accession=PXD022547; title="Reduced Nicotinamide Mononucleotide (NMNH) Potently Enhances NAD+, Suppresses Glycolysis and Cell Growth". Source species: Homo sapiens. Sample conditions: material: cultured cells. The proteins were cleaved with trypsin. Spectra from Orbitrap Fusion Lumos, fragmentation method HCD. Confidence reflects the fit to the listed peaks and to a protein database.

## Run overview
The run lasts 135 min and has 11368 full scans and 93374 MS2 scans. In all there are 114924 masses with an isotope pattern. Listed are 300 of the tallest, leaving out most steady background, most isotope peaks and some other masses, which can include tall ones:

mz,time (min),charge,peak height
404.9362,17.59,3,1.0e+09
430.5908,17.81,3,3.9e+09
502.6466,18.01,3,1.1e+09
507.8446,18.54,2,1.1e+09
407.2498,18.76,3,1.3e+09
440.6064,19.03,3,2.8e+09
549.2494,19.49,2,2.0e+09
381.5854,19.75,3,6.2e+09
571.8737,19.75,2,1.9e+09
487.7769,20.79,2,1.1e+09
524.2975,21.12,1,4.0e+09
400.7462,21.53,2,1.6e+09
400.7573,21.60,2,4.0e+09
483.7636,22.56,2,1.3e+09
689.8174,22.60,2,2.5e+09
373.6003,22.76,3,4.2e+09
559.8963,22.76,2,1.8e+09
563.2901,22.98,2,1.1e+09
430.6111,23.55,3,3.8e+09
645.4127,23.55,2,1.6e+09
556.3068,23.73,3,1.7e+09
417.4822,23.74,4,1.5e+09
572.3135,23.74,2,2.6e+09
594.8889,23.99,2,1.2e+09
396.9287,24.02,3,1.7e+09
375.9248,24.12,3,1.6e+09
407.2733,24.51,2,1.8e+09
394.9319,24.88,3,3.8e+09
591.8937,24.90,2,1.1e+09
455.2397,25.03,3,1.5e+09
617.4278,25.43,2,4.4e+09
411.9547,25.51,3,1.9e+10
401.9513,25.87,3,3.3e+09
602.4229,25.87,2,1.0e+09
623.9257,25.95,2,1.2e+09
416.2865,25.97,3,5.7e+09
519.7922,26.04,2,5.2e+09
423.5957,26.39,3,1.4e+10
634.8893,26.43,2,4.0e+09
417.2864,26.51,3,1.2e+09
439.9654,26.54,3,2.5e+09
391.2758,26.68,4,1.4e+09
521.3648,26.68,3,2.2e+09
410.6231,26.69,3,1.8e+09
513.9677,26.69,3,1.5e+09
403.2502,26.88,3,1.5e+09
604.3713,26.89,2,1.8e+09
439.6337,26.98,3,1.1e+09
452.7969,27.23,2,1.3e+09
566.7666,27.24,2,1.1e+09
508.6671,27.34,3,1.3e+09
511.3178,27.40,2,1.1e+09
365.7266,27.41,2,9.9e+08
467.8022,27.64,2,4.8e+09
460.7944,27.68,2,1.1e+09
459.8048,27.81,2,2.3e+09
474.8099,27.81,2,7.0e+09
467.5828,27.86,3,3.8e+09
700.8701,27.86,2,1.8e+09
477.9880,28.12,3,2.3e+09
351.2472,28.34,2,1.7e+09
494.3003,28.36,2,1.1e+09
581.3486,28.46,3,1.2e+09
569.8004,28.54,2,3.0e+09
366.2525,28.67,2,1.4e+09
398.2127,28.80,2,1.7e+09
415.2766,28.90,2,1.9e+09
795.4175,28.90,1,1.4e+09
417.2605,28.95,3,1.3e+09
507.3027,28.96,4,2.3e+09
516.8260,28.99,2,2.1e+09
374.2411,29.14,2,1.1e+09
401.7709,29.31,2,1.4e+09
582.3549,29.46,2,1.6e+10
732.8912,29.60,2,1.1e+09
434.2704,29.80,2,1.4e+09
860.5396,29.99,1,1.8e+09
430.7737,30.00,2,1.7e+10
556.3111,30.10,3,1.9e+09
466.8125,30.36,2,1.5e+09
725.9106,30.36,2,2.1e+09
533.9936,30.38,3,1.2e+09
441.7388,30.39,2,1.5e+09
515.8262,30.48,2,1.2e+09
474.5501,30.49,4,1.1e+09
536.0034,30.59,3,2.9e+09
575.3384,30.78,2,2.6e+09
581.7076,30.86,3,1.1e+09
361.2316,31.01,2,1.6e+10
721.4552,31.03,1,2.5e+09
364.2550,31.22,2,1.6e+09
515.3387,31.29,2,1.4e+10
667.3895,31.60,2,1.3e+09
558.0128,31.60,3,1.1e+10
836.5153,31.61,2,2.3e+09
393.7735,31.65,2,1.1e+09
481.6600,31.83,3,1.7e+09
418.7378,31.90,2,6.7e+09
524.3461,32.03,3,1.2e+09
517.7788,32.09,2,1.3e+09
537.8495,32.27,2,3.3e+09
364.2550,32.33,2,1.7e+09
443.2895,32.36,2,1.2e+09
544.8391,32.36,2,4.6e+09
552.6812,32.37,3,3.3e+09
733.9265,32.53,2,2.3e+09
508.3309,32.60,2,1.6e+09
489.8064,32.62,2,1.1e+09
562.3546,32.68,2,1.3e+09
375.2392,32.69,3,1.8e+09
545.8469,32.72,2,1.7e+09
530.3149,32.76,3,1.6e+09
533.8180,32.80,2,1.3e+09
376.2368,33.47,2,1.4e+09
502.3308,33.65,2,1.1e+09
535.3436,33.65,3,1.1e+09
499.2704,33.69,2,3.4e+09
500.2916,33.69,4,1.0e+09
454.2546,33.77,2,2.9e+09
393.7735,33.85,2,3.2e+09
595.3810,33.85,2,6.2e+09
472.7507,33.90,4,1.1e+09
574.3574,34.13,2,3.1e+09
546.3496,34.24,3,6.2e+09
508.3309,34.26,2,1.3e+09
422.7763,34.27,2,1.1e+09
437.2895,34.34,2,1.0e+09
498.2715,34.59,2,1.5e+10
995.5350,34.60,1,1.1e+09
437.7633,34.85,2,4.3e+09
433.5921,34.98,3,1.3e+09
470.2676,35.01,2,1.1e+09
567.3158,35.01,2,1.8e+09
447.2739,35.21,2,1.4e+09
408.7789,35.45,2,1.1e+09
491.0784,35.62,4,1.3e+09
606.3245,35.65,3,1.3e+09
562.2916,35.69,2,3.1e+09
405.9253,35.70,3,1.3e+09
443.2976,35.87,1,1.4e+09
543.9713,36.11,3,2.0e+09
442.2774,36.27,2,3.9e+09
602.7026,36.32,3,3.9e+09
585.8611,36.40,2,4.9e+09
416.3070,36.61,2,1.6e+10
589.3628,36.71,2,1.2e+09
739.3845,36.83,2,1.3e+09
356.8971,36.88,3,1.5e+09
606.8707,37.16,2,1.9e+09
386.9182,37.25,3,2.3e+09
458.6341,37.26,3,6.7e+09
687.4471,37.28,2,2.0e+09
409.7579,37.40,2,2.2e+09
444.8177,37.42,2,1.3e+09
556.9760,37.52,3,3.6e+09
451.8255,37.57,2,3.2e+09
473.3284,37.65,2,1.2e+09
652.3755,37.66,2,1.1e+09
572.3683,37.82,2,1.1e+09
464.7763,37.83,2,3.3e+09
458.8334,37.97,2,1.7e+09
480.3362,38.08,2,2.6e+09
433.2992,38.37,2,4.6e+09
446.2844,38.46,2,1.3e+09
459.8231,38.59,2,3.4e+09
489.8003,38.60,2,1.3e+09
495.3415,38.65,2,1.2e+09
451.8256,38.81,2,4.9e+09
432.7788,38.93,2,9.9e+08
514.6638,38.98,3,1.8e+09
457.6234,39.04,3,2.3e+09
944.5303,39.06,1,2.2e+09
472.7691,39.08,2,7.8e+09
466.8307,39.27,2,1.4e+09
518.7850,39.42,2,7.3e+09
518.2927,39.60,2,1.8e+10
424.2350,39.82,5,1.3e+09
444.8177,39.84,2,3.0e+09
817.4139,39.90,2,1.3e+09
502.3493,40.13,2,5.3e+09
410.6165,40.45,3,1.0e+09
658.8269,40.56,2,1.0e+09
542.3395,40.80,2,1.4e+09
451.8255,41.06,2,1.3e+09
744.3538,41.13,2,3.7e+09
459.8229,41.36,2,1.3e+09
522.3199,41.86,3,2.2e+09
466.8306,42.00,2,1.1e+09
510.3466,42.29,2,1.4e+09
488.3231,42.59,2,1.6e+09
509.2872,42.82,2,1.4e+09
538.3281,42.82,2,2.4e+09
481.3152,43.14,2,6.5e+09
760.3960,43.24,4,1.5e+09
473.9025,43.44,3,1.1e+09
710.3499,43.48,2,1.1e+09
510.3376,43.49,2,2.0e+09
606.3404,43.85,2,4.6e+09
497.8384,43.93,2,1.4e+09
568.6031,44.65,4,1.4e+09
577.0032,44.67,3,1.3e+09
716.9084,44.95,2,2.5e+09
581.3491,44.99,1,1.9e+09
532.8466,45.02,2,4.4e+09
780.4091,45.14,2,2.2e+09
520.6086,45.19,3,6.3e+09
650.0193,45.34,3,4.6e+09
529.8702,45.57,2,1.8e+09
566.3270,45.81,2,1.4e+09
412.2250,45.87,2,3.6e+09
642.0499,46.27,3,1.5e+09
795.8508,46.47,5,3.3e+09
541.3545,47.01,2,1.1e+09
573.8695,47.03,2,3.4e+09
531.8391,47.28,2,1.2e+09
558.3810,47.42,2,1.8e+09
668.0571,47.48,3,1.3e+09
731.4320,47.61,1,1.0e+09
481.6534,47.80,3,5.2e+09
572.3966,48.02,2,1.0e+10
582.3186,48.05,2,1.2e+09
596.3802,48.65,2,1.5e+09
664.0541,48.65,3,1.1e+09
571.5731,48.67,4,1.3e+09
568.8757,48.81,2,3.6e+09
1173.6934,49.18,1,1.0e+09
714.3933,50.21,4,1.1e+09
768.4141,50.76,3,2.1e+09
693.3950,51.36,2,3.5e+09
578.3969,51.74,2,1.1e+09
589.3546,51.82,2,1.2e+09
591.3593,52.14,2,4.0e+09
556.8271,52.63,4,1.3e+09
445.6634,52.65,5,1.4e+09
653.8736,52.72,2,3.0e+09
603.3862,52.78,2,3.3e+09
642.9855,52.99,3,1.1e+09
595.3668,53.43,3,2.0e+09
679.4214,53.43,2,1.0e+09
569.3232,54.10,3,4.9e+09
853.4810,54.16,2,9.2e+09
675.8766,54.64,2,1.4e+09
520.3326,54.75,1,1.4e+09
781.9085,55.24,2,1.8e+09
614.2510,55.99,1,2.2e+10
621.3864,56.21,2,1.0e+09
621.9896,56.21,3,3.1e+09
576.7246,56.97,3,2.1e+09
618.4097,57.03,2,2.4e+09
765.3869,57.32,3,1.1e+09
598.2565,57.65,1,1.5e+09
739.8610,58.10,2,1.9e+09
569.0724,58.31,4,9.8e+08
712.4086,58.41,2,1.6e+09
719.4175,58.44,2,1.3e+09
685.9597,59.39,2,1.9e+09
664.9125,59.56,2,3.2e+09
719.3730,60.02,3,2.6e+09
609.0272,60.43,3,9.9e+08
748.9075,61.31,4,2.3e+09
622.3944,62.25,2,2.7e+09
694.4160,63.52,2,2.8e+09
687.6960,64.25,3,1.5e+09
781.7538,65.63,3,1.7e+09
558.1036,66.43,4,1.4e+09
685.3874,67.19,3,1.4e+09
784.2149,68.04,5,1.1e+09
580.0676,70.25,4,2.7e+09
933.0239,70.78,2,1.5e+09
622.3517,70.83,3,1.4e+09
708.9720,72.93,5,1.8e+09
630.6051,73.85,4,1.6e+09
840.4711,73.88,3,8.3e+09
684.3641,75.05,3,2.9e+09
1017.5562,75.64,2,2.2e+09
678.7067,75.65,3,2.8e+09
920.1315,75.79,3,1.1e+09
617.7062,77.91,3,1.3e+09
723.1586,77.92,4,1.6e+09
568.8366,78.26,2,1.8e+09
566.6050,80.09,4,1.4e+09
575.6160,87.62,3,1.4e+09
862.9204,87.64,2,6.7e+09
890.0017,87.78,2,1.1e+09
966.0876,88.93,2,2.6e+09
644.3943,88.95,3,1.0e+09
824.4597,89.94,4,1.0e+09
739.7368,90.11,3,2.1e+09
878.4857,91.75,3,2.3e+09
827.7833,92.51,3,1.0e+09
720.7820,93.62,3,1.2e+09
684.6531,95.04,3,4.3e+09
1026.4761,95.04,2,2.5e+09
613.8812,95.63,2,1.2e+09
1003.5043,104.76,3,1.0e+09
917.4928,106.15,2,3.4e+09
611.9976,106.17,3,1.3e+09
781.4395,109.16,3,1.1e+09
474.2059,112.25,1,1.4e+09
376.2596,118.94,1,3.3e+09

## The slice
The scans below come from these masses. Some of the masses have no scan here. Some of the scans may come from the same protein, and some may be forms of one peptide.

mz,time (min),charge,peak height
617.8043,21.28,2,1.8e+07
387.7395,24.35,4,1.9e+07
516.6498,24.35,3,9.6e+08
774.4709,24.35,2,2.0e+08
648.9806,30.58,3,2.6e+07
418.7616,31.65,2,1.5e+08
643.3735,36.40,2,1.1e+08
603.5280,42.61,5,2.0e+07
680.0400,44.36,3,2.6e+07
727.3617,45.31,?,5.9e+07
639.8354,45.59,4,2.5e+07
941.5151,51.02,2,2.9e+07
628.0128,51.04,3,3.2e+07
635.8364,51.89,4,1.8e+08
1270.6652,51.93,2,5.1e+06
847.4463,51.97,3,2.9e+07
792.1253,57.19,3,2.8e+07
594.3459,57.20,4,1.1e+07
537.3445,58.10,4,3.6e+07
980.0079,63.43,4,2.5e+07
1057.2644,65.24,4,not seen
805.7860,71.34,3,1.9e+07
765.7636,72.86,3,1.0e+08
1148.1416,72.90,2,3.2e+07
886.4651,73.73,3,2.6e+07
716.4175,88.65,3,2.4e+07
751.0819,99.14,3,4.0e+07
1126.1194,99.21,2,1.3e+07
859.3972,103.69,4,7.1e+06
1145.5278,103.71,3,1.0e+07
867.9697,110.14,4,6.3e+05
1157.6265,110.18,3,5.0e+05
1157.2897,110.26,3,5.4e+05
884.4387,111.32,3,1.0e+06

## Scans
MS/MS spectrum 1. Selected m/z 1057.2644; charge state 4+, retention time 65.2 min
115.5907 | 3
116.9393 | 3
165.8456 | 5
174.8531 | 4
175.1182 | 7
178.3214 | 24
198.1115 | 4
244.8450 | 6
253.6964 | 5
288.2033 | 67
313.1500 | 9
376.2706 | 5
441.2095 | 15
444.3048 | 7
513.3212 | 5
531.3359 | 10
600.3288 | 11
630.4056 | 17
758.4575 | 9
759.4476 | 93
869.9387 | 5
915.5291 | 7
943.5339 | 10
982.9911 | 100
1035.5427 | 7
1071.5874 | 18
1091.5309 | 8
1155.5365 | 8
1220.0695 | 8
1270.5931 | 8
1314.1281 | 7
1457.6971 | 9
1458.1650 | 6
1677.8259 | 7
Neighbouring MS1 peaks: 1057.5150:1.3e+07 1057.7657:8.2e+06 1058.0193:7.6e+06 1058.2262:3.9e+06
Marked peaks:
175.1182: y1
288.2033: y2
313.1500: int(PSQ)
441.2095: int(PSQQ)
444.3048: b2
513.3212: b3-H2O
531.3359: b3
630.4056: b4
759.4476: b5
869.9387: y15 2+
943.5339: b7
982.9911: y17 2+
1071.5874: b8
1155.5365: y20 2+
1220.0695: y21 2+
1270.5931: y22 2+
1314.1281: y23 2+
Call: (tmt)-TLSVEPSQQLDTASTEETDPETSQPEPNRPSELDLR (0.90)
Source protein: Gem-associated protein 5 (GEMIN5, Q8TEQ6)

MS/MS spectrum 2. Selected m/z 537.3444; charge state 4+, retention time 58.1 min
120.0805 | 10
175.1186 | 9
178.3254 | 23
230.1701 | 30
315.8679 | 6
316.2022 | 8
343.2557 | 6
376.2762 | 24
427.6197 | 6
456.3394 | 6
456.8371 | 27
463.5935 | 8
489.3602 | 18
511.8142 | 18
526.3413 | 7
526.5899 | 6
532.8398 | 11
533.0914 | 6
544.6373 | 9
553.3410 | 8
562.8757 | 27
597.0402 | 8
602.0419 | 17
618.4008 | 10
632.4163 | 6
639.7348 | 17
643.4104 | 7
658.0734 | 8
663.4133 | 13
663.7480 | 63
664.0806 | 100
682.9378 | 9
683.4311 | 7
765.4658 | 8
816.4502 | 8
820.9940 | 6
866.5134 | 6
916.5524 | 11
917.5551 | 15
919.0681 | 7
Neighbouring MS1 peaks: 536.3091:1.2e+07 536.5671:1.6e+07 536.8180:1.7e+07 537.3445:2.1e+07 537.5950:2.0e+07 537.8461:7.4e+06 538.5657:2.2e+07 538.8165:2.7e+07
Marked peaks:
120.0805: imm. F
230.1701: whole tag
343.2557: b1
376.2762: y1
427.6197: b7 3+
456.3394: b2
456.8371: b4 2+
489.3602: y2
511.8142: y6 2+
532.8398: precursor-H2O 4+
533.0914: precursor-NH3 4+
553.3410: b10 3+
562.8757: b6 2+
602.0419: y11 3+
618.4008: y3
632.4163: b7-NH3 2+
682.9378: b8-NH3 2+
765.4658: y4
820.9940: b10-NH3 2+
866.5134: y5
Call: (tmt)-ILVK(tmt)PDRTFEIK(tmt) (0.99)
Source protein: Large ribosomal subunit protein uL11m (MRPL11, Q9Y3B7)

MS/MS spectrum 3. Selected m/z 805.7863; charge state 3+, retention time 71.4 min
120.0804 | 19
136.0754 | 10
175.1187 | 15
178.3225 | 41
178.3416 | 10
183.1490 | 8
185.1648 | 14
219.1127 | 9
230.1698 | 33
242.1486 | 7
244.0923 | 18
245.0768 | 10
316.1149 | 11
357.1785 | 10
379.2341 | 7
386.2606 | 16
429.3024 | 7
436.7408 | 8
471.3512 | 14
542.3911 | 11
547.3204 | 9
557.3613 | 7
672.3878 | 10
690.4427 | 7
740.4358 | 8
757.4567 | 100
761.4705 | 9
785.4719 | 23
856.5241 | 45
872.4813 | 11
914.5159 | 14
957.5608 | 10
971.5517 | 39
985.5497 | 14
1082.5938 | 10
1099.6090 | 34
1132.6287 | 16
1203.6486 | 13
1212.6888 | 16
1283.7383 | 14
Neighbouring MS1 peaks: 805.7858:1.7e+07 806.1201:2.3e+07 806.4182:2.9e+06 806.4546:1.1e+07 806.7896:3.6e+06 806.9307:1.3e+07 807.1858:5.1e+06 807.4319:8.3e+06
Marked peaks:
120.0804: imm. F
175.1187: y1
219.1127: int(AF)
230.1698: whole tag
242.1486: int(LQ)
244.0923: int(QD)
245.0768: int(DE)
316.1149: int(DEA)
357.1785: int(LQD)
379.2341: y7 2+
429.3024: int(K(tmt)A)
471.3512: b2
542.3911: b3
547.3204: y5
557.3613: int(K(tmt)AQ)
672.3878: int(K(tmt)AQD)
740.4358: y7-NH3
757.4567: y7
785.4719: b5
856.5241: y8
914.5159: b6
957.5608: a7
971.5517: y9
985.5497: b7
1082.5938: y10-NH3
1099.6090: y10
1132.6287: b8
1203.6486: b9
1212.6888: y11
1283.7383: y12
Call: IK(tmt)AQDEAFALQDVPLSSVVR (0.99)
Source protein: Large ribosomal subunit protein uL11m (MRPL11, Q9Y3B7)

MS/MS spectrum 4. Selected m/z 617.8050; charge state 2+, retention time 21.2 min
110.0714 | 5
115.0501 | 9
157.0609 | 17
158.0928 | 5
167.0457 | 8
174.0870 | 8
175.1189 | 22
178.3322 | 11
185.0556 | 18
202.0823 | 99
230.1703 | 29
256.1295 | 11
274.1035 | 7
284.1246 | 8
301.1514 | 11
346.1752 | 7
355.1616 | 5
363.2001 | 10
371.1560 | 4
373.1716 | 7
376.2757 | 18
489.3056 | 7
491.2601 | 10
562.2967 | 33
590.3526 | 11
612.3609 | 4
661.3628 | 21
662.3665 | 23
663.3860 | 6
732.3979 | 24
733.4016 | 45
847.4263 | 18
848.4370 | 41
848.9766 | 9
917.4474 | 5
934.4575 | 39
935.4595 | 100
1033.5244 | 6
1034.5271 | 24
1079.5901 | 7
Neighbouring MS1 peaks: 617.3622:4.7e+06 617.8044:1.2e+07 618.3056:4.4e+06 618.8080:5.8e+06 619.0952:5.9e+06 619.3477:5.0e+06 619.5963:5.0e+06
Marked peaks: nothing assigned
Call: unidentified

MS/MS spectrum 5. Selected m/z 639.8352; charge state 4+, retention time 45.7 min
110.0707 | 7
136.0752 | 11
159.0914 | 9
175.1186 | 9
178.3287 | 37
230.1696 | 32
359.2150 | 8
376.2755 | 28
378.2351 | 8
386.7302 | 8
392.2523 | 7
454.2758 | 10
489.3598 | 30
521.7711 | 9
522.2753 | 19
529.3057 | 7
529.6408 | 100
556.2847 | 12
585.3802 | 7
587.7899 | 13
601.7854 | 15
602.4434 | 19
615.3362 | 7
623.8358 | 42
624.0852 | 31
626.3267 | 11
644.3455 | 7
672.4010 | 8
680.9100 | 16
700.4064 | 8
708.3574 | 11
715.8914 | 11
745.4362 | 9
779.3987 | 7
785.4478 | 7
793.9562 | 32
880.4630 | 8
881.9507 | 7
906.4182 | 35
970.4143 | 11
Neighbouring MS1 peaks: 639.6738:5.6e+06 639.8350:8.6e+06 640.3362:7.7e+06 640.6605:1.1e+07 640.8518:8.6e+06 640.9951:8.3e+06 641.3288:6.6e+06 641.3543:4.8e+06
Marked peaks:
136.0752: imm. Y
159.0914: imm. W
230.1696: whole tag
359.2150: b1
376.2755: y1
392.2523: y6 3+
454.2758: y8 3+
522.2753: b2
529.6408: y10 3+
623.8358: precursor-CH4SO 4+
624.0852: precursor-CH4SO 4+ isotope
672.4010: y8-NH3 2+
680.9100: y8 2+
708.3574: b3
745.4362: y9 2+
785.4478: y10-NH3 2+
793.9562: y10 2+
906.4182: b5-CH4SO
970.4143: b5
Call: (tmt)-EYWM(ox)DPEGEMK(tmt)PGRK(tmt) (0.99)
Source protein: Activated RNA polymerase II transcriptional coactivator p15 (SUB1, P53999)

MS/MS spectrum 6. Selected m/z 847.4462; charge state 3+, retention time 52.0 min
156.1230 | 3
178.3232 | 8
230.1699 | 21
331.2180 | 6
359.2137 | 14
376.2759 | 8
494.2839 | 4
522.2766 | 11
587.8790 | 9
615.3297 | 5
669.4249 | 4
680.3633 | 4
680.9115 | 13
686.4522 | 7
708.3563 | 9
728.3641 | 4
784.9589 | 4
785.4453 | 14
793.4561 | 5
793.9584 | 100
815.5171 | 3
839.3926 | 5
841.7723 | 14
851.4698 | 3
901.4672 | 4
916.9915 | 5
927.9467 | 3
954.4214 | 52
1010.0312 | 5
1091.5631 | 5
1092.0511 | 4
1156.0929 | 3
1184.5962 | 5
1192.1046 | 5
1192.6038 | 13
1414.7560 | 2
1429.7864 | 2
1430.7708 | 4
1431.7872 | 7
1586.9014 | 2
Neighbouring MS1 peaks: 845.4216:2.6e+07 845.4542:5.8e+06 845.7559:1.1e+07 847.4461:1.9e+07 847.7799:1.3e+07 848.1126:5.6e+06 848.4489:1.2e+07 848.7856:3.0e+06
Against scan 5, this peptide measures about 15.99 Da lighter. Recurring here: that scan's b1, b2, b3, y1, y8 2+ and y10 2+. Shifted by that mass: scan 5's b5 to 954.4214.
Marked peaks:
230.1699: whole tag
331.2180: a1
359.2137: b1
376.2759: y1
494.2839: a2
522.2766: b2
587.8790: y6 2+
669.4249: y4-NH3
680.3633: a3
680.9115: y8 2+
686.4522: y4
708.3563: b3
784.9589: y10-H2O 2+
785.4453: y10-NH3 2+
793.9584: y10 2+
839.3926: b4
841.7723: precursor-NH3 3+
851.4698: y11 2+
901.4672: int(PEGEMK(tmt))
916.9915: y12 2+
927.9467: b11 2+
954.4214: b5
1010.0312: y13 2+
1091.5631: y14 2+
1586.9014: y10
Call: (tmt)-EYWMDPEGEMK(tmt)PGRK(tmt) (0.99)
Source protein: Activated RNA polymerase II transcriptional coactivator p15 (SUB1, P53999)

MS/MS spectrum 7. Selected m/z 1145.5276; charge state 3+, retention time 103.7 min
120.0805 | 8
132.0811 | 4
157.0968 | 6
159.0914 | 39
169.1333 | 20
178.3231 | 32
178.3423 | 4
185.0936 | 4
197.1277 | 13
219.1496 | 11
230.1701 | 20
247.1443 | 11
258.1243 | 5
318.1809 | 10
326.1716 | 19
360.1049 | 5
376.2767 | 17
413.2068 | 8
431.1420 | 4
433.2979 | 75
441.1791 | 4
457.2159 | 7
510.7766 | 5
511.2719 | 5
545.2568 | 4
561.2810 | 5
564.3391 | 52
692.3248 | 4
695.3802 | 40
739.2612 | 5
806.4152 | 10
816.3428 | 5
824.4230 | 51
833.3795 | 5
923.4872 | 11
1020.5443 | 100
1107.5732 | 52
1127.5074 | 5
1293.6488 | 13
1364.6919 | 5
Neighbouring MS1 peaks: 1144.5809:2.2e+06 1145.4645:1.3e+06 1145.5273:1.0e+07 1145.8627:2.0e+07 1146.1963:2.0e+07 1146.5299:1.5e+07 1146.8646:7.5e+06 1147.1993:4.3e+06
Marked peaks:
120.0805: imm. F
157.0968: int(SP-CO)
159.0914: imm. W
169.1333: int(PV-CO)
185.0936: int(SP)
197.1277: int(PV)
219.1496: a2
230.1701: whole tag
247.1443: b2
258.1243: int(AW)
318.1809: b3
326.1716: int(PVE)
360.1049: int(DED)
376.2767: y1
413.2068: int(SPVE)
431.1420: int(DEDA)
433.2979: y2
457.2159: int(PVEM)
510.7766: y7 2+
561.2810: b5
564.3391: y3
692.3248: b6
695.3802: y4
806.4152: y5-H2O
824.4230: y5
923.4872: y6
1020.5443: y7
1107.5732: y8
1127.5074: b10
1293.6488: y9
1364.6919: y10
Call: VFAWGMGTNYQLGTGQDEDAWSPVEMMGK(tmt) (0.99)
Source protein: Regulator of chromosome condensation (RCC1, P18754)

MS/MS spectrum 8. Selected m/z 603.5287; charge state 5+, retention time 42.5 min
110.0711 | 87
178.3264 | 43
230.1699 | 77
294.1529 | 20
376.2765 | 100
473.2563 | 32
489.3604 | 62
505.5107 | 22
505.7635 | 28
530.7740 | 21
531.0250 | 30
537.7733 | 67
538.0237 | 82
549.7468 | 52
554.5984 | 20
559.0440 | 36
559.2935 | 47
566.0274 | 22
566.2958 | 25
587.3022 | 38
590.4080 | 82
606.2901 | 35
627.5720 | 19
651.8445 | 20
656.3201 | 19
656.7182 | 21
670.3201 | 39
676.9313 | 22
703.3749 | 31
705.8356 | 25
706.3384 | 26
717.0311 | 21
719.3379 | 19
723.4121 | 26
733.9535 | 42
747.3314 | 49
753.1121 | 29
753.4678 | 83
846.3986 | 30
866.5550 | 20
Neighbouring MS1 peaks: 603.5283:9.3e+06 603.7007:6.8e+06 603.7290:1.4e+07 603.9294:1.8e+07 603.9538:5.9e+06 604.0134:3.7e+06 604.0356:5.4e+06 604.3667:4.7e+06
Marked peaks:
110.0711: imm. H
230.1699: whole tag
376.2765: y1
473.2563: b2
489.3604: y2
549.7468: b7 2+
554.5984: b12 3+
587.3022: b3
590.4080: y3
606.2901: b8 2+
670.3201: b9 2+
676.9313: y7 2+
705.8356: b10 2+
706.3384: b10 2+ isotope
719.3379: a4
723.4121: y14 3+
733.9535: y8 2+
747.3314: b4
753.4678: y4
846.3986: b5
866.5550: y5
Call: (tmt)-QDNC(cam)VHDLQAHNK(tmt)EIYTIK(tmt) (0.99)
Source protein: F-box-like/WD repeat-containing protein TBL1XR1 (TBL1XR1, Q9BZK7)

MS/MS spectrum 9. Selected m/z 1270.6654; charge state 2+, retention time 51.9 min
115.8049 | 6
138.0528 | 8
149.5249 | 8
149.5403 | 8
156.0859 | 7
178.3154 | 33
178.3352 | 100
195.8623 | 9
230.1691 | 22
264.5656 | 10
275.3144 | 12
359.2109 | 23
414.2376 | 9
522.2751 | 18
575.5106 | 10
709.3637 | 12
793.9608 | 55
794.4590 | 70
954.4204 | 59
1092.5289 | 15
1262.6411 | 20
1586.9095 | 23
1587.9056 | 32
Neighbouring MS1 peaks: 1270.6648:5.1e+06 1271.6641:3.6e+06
Same neutral mass as scan 6, in a different charge state and at about the same time. The peaks in common include that scan's b1, b2, b5, y10 and y10 2+.
Marked peaks:
230.1691: whole tag
359.2109: b1
522.2751: b2
793.9608: y10 2+
794.4590: y10 2+ isotope
954.4204: b5
1586.9095: y10
1587.9056: y10 isotope
Call: (tmt)-EYWMDPEGEMK(tmt)PGRK(tmt) (0.60)
Source protein: Activated RNA polymerase II transcriptional coactivator p15 (SUB1, P53999), if the peptide is right

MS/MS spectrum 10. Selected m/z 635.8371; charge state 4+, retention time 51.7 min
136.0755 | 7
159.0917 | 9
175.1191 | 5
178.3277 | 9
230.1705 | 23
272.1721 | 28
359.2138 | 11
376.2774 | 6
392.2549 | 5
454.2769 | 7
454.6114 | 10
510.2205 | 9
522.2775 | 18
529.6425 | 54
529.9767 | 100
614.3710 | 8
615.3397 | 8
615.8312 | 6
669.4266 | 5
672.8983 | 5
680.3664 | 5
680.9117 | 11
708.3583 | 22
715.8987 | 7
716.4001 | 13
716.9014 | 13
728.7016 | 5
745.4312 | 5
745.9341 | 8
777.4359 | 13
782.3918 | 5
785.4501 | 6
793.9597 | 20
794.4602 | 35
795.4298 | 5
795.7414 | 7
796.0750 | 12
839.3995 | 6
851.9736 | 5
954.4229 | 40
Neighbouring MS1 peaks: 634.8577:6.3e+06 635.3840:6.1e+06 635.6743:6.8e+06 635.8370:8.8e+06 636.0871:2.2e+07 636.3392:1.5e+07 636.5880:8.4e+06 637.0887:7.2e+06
Same neutral mass as scan 6, in a different charge state and at about the same time. The peaks in common include that scan's b1, b2, b3, b4, b5, y1, y8 2+ and y10 2+.
Marked peaks:
136.0755: imm. Y
159.0917: imm. W
230.1705: whole tag
359.2138: b1
376.2774: y1
392.2549: y6 3+
454.2769: y8 3+
454.6114: y8 3+ isotope
522.2775: b2
529.6425: y10 3+
529.9767: y10 3+ isotope
669.4266: y4-NH3
680.3664: a3
680.9117: y8 2+
708.3583: b3
745.4312: y9 2+
745.9341: y9 2+ isotope
785.4501: y10-NH3 2+
793.9597: y10 2+
794.4602: y10 2+ isotope
839.3995: b4
954.4229: b5
Call: (tmt)-EYWMDPEGEMK(tmt)PGRK(tmt) (0.99)
Source protein: Activated RNA polymerase II transcriptional coactivator p15 (SUB1, P53999)

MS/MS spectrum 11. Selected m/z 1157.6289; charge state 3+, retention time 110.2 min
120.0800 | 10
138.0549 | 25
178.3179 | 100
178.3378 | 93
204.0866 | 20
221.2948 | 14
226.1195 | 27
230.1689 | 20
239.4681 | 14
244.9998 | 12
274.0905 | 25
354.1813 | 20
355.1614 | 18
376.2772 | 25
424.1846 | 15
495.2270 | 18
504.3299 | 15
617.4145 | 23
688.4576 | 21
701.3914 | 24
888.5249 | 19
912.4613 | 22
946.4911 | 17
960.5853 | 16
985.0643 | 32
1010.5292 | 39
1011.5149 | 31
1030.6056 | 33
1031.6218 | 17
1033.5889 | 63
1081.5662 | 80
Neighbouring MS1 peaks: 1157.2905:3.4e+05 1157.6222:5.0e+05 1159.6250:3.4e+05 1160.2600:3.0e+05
Marked peaks:
120.0800: imm. F
226.1195: int(APG)
230.1689: whole tag
355.1614: int(PGAE)
376.2772: y1
504.3299: y2
617.4145: y3
688.4576: y4
888.5249: y6
1010.5292: b6
1030.6056: y8
1081.5662: b7
Call: (tmt)-SFFWNVAPGAESAVASFVTQLAAAEALQK(tmt) with an M+2 precursor (0.90)
Source protein: Nicastrin (NCSTN, Q92542)

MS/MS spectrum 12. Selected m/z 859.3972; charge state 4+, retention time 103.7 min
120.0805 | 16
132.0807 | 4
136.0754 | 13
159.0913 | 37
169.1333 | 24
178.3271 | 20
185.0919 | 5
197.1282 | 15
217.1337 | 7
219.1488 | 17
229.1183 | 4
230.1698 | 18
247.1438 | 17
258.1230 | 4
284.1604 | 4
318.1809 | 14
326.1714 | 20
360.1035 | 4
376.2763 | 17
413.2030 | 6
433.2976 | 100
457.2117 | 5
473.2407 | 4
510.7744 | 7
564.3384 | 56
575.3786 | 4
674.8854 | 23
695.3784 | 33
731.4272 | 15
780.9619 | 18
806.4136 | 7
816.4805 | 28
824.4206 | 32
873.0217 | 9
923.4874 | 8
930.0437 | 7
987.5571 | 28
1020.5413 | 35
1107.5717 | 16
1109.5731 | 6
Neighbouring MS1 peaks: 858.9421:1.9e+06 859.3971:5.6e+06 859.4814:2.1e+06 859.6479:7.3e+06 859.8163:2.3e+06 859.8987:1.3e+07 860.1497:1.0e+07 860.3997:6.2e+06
Same neutral mass as scan 7, in a different charge state and at about the same time. The peaks in common include that scan's y2, y3, y4, y5, y6, y7, y7 2+ and y8.
Marked peaks:
120.0805: imm. F
136.0754: imm. Y
159.0913: imm. W
169.1333: int(PV-CO)
185.0919: int(SP)
197.1282: int(PV)
219.1488: a2
229.1183: int(VE)
230.1698: whole tag
247.1438: b2
258.1230: int(AW)
284.1604: int(SPV)
318.1809: b3
326.1714: int(PVE)
360.1035: int(DED)
376.2763: y1
413.2030: int(SPVE)
433.2976: y2
457.2117: int(PVEM)
510.7744: y7 2+
564.3384: y3
695.3784: y4
806.4136: y5-H2O
824.4206: y5
923.4874: y6
1020.5413: y7
1107.5717: y8
Call: VFAWGMGTNYQLGTGQDEDAWSPVEMMGK(tmt) (0.90)
Source protein: Regulator of chromosome condensation (RCC1, P18754)

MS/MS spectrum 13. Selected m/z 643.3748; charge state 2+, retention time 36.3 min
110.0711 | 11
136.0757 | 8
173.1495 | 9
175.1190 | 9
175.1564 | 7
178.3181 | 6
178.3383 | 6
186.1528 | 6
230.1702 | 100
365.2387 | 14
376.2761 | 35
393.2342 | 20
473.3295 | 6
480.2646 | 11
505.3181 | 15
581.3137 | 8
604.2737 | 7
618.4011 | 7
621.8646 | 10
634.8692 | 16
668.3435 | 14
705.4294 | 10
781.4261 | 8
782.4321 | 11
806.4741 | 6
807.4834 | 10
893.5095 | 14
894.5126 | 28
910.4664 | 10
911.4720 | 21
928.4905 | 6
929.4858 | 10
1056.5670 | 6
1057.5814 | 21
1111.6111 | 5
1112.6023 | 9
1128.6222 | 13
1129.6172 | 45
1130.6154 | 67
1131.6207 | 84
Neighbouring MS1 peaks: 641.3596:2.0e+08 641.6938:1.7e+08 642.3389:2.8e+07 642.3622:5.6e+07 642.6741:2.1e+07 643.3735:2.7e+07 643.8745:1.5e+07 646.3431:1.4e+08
Marked peaks:
136.0757: imm. Y
230.1702: whole tag
365.2387: a1
376.2761: y1
393.2342: b1
480.2646: b2
505.3181: y2
581.3137: b3
618.4011: y3
634.8692: precursor-NH3 2+
668.3435: b4
705.4294: y4
781.4261: b5
806.4741: y5
893.5095: y6
910.4664: b6
Call: (tmt)-YSTSLEK(tmt) (0.99)
Source protein: Spliceosome associated factor 3, U4/U6 recycling protein (SART3, Q15020)

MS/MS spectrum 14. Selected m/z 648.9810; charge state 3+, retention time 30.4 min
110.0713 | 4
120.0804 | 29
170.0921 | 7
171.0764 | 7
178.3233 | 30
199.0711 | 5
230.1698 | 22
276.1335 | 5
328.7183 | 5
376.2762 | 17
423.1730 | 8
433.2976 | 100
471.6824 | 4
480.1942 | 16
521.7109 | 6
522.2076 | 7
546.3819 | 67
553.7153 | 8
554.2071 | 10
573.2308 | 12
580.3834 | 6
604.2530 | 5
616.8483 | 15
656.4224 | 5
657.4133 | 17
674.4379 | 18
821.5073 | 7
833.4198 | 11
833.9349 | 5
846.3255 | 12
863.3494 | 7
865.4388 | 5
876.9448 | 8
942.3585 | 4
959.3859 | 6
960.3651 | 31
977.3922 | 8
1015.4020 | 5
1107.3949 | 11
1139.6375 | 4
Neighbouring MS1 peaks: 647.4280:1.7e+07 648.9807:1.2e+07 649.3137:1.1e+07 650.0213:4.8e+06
Marked peaks:
120.0804: imm. F
199.0711: b2-NH3
230.1698: whole tag
276.1335: int(FQ)
376.2762: y1
423.1730: b8-H2O 2+
433.2976: y2
480.1942: b9-H2O 2+
546.3819: y3
553.7153: b10-H2O 2+
554.2071: b10-NH3 2+
657.4133: y4-NH3
674.4379: y4
821.5073: y5
846.3255: b8-NH3
863.3494: b8
959.3859: b9-H2O
960.3651: b9-NH3
977.3922: b9
1107.3949: b10-NH3
Call: QSSSSRDDNM(ox)FQIGK(tmt) (0.99)
Source protein: Activated RNA polymerase II transcriptional coactivator p15 (SUB1, P53999)

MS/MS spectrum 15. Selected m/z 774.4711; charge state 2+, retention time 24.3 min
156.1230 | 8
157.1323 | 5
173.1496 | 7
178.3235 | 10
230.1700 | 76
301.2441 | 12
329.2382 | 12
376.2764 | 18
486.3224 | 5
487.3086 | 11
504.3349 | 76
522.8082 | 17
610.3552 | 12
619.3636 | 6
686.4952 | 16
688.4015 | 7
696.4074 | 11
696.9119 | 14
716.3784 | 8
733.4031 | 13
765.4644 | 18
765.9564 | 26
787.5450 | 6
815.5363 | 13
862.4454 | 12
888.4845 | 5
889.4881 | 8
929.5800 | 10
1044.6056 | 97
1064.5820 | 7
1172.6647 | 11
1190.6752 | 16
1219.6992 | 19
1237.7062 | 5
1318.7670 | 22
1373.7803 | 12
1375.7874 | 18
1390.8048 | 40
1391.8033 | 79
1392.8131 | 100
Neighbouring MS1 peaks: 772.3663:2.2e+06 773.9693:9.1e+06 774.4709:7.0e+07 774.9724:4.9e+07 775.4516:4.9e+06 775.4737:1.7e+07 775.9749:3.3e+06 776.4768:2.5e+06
Marked peaks:
230.1700: whole tag
301.2441: a1
329.2382: b1
376.2764: y1
486.3224: y2-H2O
487.3086: y2-NH3
504.3349: y2
522.8082: b5 2+
610.3552: y6 2+
619.3636: y3
686.4952: b2
716.3784: y4-NH3
733.4031: y4
765.4644: precursor-H2O 2+
765.9564: precursor-NH3 2+
787.5450: a3
815.5363: b3
862.4454: y5
929.5800: b4
1044.6056: b5
1172.6647: b6
1219.6992: y6
Call: (tmt)-VK(tmt)ENDQK(tmt) (0.99)
Source protein: Large ribosomal subunit protein eL21 (RPL21, P46778)

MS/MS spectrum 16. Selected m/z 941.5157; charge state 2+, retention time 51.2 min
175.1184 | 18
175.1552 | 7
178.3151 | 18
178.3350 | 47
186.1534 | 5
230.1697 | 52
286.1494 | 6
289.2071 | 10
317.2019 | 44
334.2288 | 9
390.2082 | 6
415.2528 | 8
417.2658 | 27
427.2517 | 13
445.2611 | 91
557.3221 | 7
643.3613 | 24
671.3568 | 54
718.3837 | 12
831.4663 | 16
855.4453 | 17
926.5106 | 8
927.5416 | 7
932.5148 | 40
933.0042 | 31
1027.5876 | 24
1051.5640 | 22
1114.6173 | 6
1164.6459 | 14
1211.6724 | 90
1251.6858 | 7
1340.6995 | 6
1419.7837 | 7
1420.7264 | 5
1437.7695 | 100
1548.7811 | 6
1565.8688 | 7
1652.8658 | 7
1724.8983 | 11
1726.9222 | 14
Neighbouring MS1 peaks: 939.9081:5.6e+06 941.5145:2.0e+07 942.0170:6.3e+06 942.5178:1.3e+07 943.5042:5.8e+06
Marked peaks:
175.1184: y1
230.1697: whole tag
286.1494: y2-NH3
289.2071: a1
317.2019: b1
390.2082: y3
417.2658: a2
427.2517: b2-H2O
445.2611: b2
643.3613: a4
671.3568: b4
718.3837: y6
831.4663: y7
855.4453: b6
932.5148: precursor-H2O 2+
933.0042: precursor-NH3 2+
1027.5876: y9
1051.5640: b8
1114.6173: y10
1164.6459: b9
1211.6724: y11
1251.6858: b10
1437.7695: y13
Call: (tmt)-SQPEPSPVLSQLSQR (0.99)
Source protein: Ubiquitin-associated protein 2 (UBAP2, Q5T6F2)

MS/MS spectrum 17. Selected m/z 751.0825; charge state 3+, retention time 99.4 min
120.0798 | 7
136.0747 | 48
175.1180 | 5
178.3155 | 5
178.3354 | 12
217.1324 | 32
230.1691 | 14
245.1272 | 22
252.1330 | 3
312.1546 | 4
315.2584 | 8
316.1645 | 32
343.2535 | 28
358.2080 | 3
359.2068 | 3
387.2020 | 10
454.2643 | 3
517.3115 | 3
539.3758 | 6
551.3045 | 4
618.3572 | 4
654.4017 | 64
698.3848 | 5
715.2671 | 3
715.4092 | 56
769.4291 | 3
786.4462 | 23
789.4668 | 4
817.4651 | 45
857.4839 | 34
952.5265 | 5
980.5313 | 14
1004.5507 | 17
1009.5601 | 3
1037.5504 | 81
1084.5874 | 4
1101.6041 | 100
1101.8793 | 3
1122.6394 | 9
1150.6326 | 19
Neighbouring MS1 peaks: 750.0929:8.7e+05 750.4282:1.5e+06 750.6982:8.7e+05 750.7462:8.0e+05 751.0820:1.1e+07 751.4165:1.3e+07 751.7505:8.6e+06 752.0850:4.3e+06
Marked peaks:
120.0798: imm. F
136.0747: imm. Y
175.1180: y1
230.1691: whole tag
245.1272: y2-NH3
312.1546: int(PVD)
315.2584: a1
316.1645: y3-NH3
343.2535: b1
358.2080: y7 2+
387.2020: int(PFAA)
454.2643: int(PTALA)
517.3115: y5
539.3758: b3
551.3045: y11 2+
618.3572: y6
654.4017: b4
698.3848: y7-NH3
715.4092: y7
786.4462: y8
789.4668: a5
817.4651: b5
857.4839: y9
980.5313: b6
1004.5507: y10
1009.5601: a7
1037.5504: b7
1084.5874: y11-NH3
1101.6041: y11
1122.6394: a8
1150.6326: b8
Call: (tmt)-LPVDYYGIPFAAPTALASR (0.99)
Source protein: Ubiquitin-associated protein 2 (UBAP2, Q5T6F2)

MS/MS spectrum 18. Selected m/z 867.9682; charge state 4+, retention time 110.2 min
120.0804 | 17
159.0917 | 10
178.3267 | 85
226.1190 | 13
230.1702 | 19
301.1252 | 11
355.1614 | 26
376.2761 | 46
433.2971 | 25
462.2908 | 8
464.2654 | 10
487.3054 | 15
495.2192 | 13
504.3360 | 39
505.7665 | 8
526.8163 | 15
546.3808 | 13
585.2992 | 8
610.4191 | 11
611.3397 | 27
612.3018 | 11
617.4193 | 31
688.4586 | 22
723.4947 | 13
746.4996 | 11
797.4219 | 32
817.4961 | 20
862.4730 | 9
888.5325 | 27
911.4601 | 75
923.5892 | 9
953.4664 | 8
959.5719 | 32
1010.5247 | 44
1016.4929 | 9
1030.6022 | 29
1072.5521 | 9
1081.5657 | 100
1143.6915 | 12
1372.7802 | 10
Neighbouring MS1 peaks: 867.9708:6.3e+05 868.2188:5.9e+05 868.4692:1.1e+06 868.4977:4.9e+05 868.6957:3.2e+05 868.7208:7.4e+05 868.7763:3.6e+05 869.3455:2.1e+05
Marked peaks:
120.0804: imm. F
159.0917: imm. W
226.1190: int(APG)
230.1702: whole tag
355.1614: int(PGAE)
376.2761: y1
464.2654: b2
487.3054: y2-NH3
504.3360: y2
611.3397: b3
617.4193: y3
688.4586: y4
797.4219: b4
817.4961: y5
888.5325: y6
911.4601: b5
959.5719: y7
1010.5247: b6
1030.6022: y8
1081.5657: b7
1143.6915: y9
1372.7802: y11
Call: (tmt)-SFFWNVAPGAESAVASFVTQLAAAEALQK(tmt) (0.99)
Source protein: Nicastrin (NCSTN, Q92542)

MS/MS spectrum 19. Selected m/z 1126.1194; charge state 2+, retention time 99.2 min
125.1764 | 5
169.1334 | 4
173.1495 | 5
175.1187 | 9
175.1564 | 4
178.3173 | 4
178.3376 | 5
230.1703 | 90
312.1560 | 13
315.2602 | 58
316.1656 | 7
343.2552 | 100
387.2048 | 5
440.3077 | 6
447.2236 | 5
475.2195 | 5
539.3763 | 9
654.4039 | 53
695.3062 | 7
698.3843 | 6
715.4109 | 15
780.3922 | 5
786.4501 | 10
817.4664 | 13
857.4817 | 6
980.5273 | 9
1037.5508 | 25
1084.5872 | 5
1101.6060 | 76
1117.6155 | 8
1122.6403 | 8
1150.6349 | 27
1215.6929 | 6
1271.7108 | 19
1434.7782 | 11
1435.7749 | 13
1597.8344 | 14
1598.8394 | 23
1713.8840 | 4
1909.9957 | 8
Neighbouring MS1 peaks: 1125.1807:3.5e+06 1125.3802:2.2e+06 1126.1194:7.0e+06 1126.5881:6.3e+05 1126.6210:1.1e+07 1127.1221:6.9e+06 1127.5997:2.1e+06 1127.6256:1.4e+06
Same neutral mass as scan 17, in a different charge state and at about the same time. Shared peaks include scan 17's b6, b7, b8, y1, y7, y8, y9 and y11.
Marked peaks:
175.1187: y1
230.1703: whole tag
312.1560: int(PVD)
315.2602: a1
316.1656: y3-NH3
343.2552: b1
387.2048: int(PFAA)
440.3077: b2
475.2195: int(PVDY)
539.3763: b3
654.4039: b4
695.3062: int(PVDYYG)
698.3843: y7-NH3
715.4109: y7
786.4501: y8
817.4664: b5
857.4817: y9
980.5273: b6
1037.5508: b7
1084.5872: y11-NH3
1101.6060: y11
1117.6155: precursor-NH3 2+
1122.6403: a8
1150.6349: b8
1271.7108: y13
1434.7782: y14
1435.7749: y14 isotope
1597.8344: y15
1598.8394: y15 isotope
Call: (tmt)-LPVDYYGIPFAAPTALASR (0.99)
Source protein: Ubiquitin-associated protein 2 (UBAP2, Q5T6F2)

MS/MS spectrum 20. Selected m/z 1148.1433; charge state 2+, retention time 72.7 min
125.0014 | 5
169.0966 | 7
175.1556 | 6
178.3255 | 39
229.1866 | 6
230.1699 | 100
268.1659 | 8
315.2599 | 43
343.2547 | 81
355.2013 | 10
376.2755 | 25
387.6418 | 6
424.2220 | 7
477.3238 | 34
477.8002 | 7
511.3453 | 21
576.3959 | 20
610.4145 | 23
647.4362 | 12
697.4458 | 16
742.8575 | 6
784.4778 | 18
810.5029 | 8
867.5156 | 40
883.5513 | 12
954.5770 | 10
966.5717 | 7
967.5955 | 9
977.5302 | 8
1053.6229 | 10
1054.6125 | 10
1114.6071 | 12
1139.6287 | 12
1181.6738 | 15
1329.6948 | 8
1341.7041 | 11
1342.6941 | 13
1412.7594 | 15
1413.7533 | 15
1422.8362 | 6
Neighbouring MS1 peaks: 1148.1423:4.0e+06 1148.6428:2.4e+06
Marked peaks:
169.0966: int(PA)
230.1699: whole tag
268.1659: int(PAV)
315.2599: a1
343.2547: b1
355.2013: int(PAVS)
376.2755: y1
477.3238: y2
511.3453: b3
576.3959: y3
610.4145: b4
647.4362: y4
697.4458: b5
784.4778: b6
810.5029: y5
867.5156: y6
883.5513: b7
954.5770: b8
966.5717: y7
1053.6229: y8
1114.6071: b9
1139.6287: precursor-NH3 2+
1181.6738: y10
1329.6948: b12
1341.7041: y11
1412.7594: y12
1413.7533: y12 isotope
Call: (tmt)-LPAVSSVAC(cam)GASVGYAVTK(tmt) (0.99)
Source protein: Regulator of chromosome condensation (RCC1, P18754)

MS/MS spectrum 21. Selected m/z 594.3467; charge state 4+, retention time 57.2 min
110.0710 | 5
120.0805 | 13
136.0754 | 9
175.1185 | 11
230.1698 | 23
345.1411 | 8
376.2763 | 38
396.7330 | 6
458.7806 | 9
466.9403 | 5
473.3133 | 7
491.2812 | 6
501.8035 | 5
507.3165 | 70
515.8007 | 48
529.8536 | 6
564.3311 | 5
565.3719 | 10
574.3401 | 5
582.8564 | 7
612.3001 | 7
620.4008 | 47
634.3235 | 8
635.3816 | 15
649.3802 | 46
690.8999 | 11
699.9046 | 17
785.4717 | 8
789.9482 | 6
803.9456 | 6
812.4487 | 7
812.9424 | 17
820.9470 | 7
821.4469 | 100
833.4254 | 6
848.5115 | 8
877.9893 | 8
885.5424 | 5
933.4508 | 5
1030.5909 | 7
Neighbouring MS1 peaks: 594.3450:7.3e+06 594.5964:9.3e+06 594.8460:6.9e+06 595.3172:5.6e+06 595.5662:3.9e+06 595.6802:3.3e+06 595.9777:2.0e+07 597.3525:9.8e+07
Marked peaks:
230.1698: whole tag
345.1411: int(TQD)
376.2763: y1
458.7806: b4 2+
507.3165: y2
515.8007: b5 2+
564.3311: b6 2+
612.3001: int(PGLTQD)
620.4008: y3
649.3802: b8 2+
690.8999: b9-H2O 2+
699.9046: b9 2+
812.4487: b11-H2O 2+
821.4469: b11 2+
848.5115: y5
877.9893: b12 2+
1030.5909: b5
Call: (tmt)-AEK(tmt)ENPGLTQDIIMK(tmt) (0.99)
Source protein: Programmed cell death protein 10 (PDCD10, Q9BUL8)

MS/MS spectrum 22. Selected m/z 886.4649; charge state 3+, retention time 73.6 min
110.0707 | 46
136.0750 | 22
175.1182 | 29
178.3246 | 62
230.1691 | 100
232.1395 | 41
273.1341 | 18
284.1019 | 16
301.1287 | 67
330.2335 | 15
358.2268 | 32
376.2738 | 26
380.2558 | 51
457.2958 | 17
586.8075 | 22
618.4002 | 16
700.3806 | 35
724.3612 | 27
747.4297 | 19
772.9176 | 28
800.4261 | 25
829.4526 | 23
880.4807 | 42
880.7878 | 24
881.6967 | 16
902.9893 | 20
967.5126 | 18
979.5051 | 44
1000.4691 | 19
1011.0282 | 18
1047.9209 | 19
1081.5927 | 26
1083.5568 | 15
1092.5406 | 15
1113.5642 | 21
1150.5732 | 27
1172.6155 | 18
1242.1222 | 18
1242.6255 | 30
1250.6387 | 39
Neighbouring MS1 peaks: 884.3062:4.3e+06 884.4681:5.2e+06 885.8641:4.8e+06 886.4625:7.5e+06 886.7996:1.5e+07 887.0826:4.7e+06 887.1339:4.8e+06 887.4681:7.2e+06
Marked peaks:
136.0750: imm. Y
175.1182: y1
230.1691: whole tag
232.1395: y2
330.2335: a1
358.2268: b1
457.2958: b2
700.3806: b4
724.3612: y6
772.9176: b9 2+
800.4261: y11 2+
829.4526: b10 2+
880.7878: precursor-NH3 3+
902.9893: b11 2+
967.5126: b12 2+
979.5051: y14 2+
1000.4691: y8
1011.0282: b13 2+
1083.5568: b14-H2O 2+
1092.5406: y16-NH3 2+
1113.5642: y9
1150.5732: y17 2+
1242.1222: b17 2+
1242.6255: b17 2+ isotope
Call: (tmt)-QVQDQTEK(tmt)ELFESYIEGR (0.99)
Source protein: Prothrombin (F2, P00735, Bos taurus), a common contaminant

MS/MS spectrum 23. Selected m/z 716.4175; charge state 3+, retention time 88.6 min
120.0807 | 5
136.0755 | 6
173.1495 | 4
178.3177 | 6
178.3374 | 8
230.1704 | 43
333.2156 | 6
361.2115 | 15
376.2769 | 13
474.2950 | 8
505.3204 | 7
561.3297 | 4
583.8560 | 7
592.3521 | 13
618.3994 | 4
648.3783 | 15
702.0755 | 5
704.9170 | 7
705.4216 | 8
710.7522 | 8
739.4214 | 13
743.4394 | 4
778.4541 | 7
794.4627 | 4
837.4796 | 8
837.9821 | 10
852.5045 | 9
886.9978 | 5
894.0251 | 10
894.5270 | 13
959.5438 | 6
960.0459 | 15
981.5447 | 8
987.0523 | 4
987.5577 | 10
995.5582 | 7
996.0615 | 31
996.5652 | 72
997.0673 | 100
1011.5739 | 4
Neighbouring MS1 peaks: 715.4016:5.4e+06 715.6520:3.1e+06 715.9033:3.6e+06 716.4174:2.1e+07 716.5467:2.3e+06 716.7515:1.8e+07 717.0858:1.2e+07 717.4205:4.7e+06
Marked peaks:
120.0807: imm. F
230.1704: whole tag
333.2156: a1
361.2115: b1
376.2769: y1
474.2950: b2
505.3204: y2
561.3297: b3
583.8560: b6 2+
592.3521: y3
648.3783: b7 2+
704.9170: b8 2+
705.4216: b8 2+ isotope
739.4214: y4
743.4394: y8 2+
778.4541: b9 2+
837.4796: y10 2+
837.9821: y10 2+ isotope
852.5045: y5
894.0251: y11 2+
894.5270: y11 2+ isotope
981.5447: y6
Call: (tmt)-MLSTFK(tmt)ELFSEK(tmt) (0.99)
Source protein: Gem-associated protein 5 (GEMIN5, Q8TEQ6)

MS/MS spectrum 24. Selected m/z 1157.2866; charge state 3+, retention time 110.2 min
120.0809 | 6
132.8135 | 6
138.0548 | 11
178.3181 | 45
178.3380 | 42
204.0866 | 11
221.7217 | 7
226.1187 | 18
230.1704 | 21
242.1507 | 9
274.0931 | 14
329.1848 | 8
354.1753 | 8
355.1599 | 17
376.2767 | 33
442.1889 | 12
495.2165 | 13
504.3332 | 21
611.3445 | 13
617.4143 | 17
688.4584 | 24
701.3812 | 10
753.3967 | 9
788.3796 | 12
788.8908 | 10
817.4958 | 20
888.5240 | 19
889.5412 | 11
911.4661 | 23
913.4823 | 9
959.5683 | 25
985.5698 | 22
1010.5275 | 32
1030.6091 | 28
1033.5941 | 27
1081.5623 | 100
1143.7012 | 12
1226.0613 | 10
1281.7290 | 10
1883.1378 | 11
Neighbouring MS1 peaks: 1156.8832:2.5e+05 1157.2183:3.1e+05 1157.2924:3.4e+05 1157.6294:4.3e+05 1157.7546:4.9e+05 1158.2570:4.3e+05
Marked peaks:
120.0809: imm. F
226.1187: int(APG)
230.1704: whole tag
242.1507: int(QL)
355.1599: int(PGAE)
376.2767: y1
442.1889: int(PGAES)
504.3332: y2
611.3445: b3
617.4143: y3
688.4584: y4
817.4958: y5
888.5240: y6
911.4661: b5
959.5683: y7
1010.5275: b6
1030.6091: y8
1081.5623: b7
1143.7012: y9
Call: (tmt)-SFFWNVAPGAESAVASFVTQLAAAEALQK(tmt) with an M+1 precursor (0.55) or (tmt)-SFFWNVAPGAESAVASFVTQ(deam)LAAAEALQK(tmt) (0.35)
The 1 Da shift has two readings: isotope or deamidation.
Source protein: Nicastrin (NCSTN, Q92542)

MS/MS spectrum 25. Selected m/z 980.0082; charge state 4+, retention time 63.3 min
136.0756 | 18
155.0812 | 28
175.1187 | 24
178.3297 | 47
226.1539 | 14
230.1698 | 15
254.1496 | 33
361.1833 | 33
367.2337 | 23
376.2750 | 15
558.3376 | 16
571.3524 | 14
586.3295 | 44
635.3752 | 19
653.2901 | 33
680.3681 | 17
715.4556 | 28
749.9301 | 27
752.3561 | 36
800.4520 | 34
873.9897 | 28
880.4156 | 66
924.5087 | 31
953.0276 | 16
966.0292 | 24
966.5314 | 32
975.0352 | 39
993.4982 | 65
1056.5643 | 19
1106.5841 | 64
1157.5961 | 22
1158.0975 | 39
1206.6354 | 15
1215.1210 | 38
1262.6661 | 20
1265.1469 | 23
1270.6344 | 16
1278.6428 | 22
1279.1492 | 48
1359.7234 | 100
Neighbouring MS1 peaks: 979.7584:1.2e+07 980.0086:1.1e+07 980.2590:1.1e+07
Marked peaks: nothing assigned
Call: no peptide assigned

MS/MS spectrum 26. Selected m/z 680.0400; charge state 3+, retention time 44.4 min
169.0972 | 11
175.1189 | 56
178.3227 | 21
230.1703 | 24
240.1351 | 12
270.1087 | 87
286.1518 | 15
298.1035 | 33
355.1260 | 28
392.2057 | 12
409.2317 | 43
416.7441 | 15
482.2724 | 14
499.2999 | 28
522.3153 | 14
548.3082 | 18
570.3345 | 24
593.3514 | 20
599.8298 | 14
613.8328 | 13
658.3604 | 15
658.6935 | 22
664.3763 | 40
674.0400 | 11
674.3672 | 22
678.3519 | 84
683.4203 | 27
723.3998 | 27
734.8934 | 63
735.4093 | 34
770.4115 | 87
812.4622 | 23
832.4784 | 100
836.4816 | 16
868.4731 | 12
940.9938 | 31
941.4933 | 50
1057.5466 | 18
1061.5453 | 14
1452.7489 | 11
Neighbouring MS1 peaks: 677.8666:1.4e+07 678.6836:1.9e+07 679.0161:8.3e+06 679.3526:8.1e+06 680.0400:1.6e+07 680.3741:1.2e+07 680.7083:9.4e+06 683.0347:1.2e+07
Marked peaks:
169.0972: int(AP)
175.1189: y1
230.1703: whole tag
286.1518: y2-NH3
482.2724: y4-NH3
499.2999: y4
548.3082: b8 2+
570.3345: y5
613.8328: b9 2+
674.0400: precursor-H2O 3+
674.3672: precursor-NH3 3+
678.3519: b10 2+
683.4203: y6
723.3998: b5-NH3
734.8934: b11 2+
770.4115: b12 2+
812.4622: y7
836.4816: b6-NH3
868.4731: b14 2+
1057.5466: y9
Call: (tmt)-AERPGLQNMELAPVQR (0.99)
Source protein: LLGL scribble cell polarity complex component 2 (LLGL2, Q6P1M3)

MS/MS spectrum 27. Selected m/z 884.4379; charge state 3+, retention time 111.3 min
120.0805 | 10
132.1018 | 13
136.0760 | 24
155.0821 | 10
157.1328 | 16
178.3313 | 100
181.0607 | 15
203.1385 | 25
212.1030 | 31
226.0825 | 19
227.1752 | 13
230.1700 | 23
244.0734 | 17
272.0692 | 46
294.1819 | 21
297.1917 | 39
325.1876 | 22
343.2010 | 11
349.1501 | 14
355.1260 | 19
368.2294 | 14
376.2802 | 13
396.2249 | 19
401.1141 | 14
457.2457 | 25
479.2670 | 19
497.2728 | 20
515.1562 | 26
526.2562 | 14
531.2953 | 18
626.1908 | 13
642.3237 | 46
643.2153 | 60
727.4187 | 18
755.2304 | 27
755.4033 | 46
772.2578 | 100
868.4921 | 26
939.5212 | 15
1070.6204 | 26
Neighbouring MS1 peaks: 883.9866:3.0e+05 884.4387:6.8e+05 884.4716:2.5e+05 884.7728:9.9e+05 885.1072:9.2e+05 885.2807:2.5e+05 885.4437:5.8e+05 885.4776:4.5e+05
Marked peaks: nothing assigned
Call: unassigned

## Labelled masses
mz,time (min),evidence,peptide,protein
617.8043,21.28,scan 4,not assigned,-
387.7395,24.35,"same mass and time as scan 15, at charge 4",(tmt)-VK(tmt)ENDQK(tmt),RPL21
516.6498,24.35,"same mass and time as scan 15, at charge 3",(tmt)-VK(tmt)ENDQK(tmt),RPL21
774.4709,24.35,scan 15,(tmt)-VK(tmt)ENDQK(tmt),RPL21
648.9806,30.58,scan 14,QSSSSRDDNM(ox)FQIGK(tmt),SUB1
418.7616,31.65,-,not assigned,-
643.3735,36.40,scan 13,(tmt)-YSTSLEK(tmt),SART3
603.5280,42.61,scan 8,(tmt)-QDNC(cam)VHDLQAHNK(tmt)EIYTIK(tmt),TBL1XR1
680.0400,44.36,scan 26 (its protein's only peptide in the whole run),(tmt)-AERPGLQNMELAPVQR,LLGL2 (rests on one peptide)
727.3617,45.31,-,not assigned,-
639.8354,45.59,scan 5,(tmt)-EYWM(ox)DPEGEMK(tmt)PGRK(tmt),SUB1
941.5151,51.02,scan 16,(tmt)-SQPEPSPVLSQLSQR,UBAP2
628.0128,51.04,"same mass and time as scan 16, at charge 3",(tmt)-SQPEPSPVLSQLSQR,UBAP2
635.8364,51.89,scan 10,(tmt)-EYWMDPEGEMK(tmt)PGRK(tmt),SUB1
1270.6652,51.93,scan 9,(tmt)-EYWMDPEGEMK(tmt)PGRK(tmt) (uncertain),"SUB1, if the peptide is right"
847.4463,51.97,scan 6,(tmt)-EYWMDPEGEMK(tmt)PGRK(tmt),SUB1
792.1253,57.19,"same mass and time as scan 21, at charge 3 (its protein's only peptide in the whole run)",(tmt)-AEK(tmt)ENPGLTQDIIMK(tmt),PDCD10 (rests on one peptide)
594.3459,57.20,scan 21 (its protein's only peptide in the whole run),(tmt)-AEK(tmt)ENPGLTQDIIMK(tmt),PDCD10 (rests on one peptide)
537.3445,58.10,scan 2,(tmt)-ILVK(tmt)PDRTFEIK(tmt),MRPL11
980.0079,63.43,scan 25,not assigned,-
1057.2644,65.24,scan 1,(tmt)-TLSVEPSQQLDTASTEETDPETSQPEPNRPSELDLR,GEMIN5
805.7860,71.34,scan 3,IK(tmt)AQDEAFALQDVPLSSVVR,MRPL11
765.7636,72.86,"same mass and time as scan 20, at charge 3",(tmt)-LPAVSSVAC(cam)GASVGYAVTK(tmt),RCC1
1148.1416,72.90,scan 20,(tmt)-LPAVSSVAC(cam)GASVGYAVTK(tmt),RCC1
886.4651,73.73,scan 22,(tmt)-QVQDQTEK(tmt)ELFESYIEGR,"F2 of Bos taurus, a contaminant"
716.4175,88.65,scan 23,(tmt)-MLSTFK(tmt)ELFSEK(tmt),GEMIN5
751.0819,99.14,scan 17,(tmt)-LPVDYYGIPFAAPTALASR,UBAP2
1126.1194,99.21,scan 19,(tmt)-LPVDYYGIPFAAPTALASR,UBAP2
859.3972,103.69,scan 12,VFAWGMGTNYQLGTGQDEDAWSPVEMMGK(tmt),RCC1
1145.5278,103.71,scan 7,VFAWGMGTNYQLGTGQDEDAWSPVEMMGK(tmt),RCC1
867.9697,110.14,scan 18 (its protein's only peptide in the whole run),(tmt)-SFFWNVAPGAESAVASFVTQLAAAEALQK(tmt),NCSTN (rests on one peptide)
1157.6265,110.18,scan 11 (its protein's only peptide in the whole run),(tmt)-SFFWNVAPGAESAVASFVTQLAAAEALQK(tmt) with an M+2 precursor,NCSTN (rests on one peptide)
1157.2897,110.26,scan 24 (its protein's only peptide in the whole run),(tmt)-SFFWNVAPGAESAVASFVTQLAAAEALQK(tmt) with an M+1 precursor (uncertain),NCSTN (rests on one peptide)
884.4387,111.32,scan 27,not assigned,-

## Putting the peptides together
- Scans 1 and 23: 2 peptides of Gem-associated protein 5 (GEMIN5, Q8TEQ6). These scans cover residues 1309-1344 and 1352-1363 of its 1508 residues.
- Scans 2 and 3: 2 peptides of Large ribosomal subunit protein uL11m (MRPL11, Q9Y3B7). These scans cover residues 70-81 and 123-142 of its 192 residues.
- Scans 5, 6, 10 and 14: 2 peptides of Activated RNA polymerase II transcriptional coactivator p15 (SUB1, P53999). These scans cover residues 54-68 and 87-101 of its 127 residues. Scan 9 may belong here too.
- Scans 7, 12 and 20: 2 peptides of Regulator of chromosome condensation (RCC1, P18754). These scans cover residues 344-362 and 366-394 of its 421 residues.
- Scans 16, 17 and 19: 2 peptides of Ubiquitin-associated protein 2 (UBAP2, Q5T6F2). These scans cover residues 427-441 and 835-853 of its 1119 residues.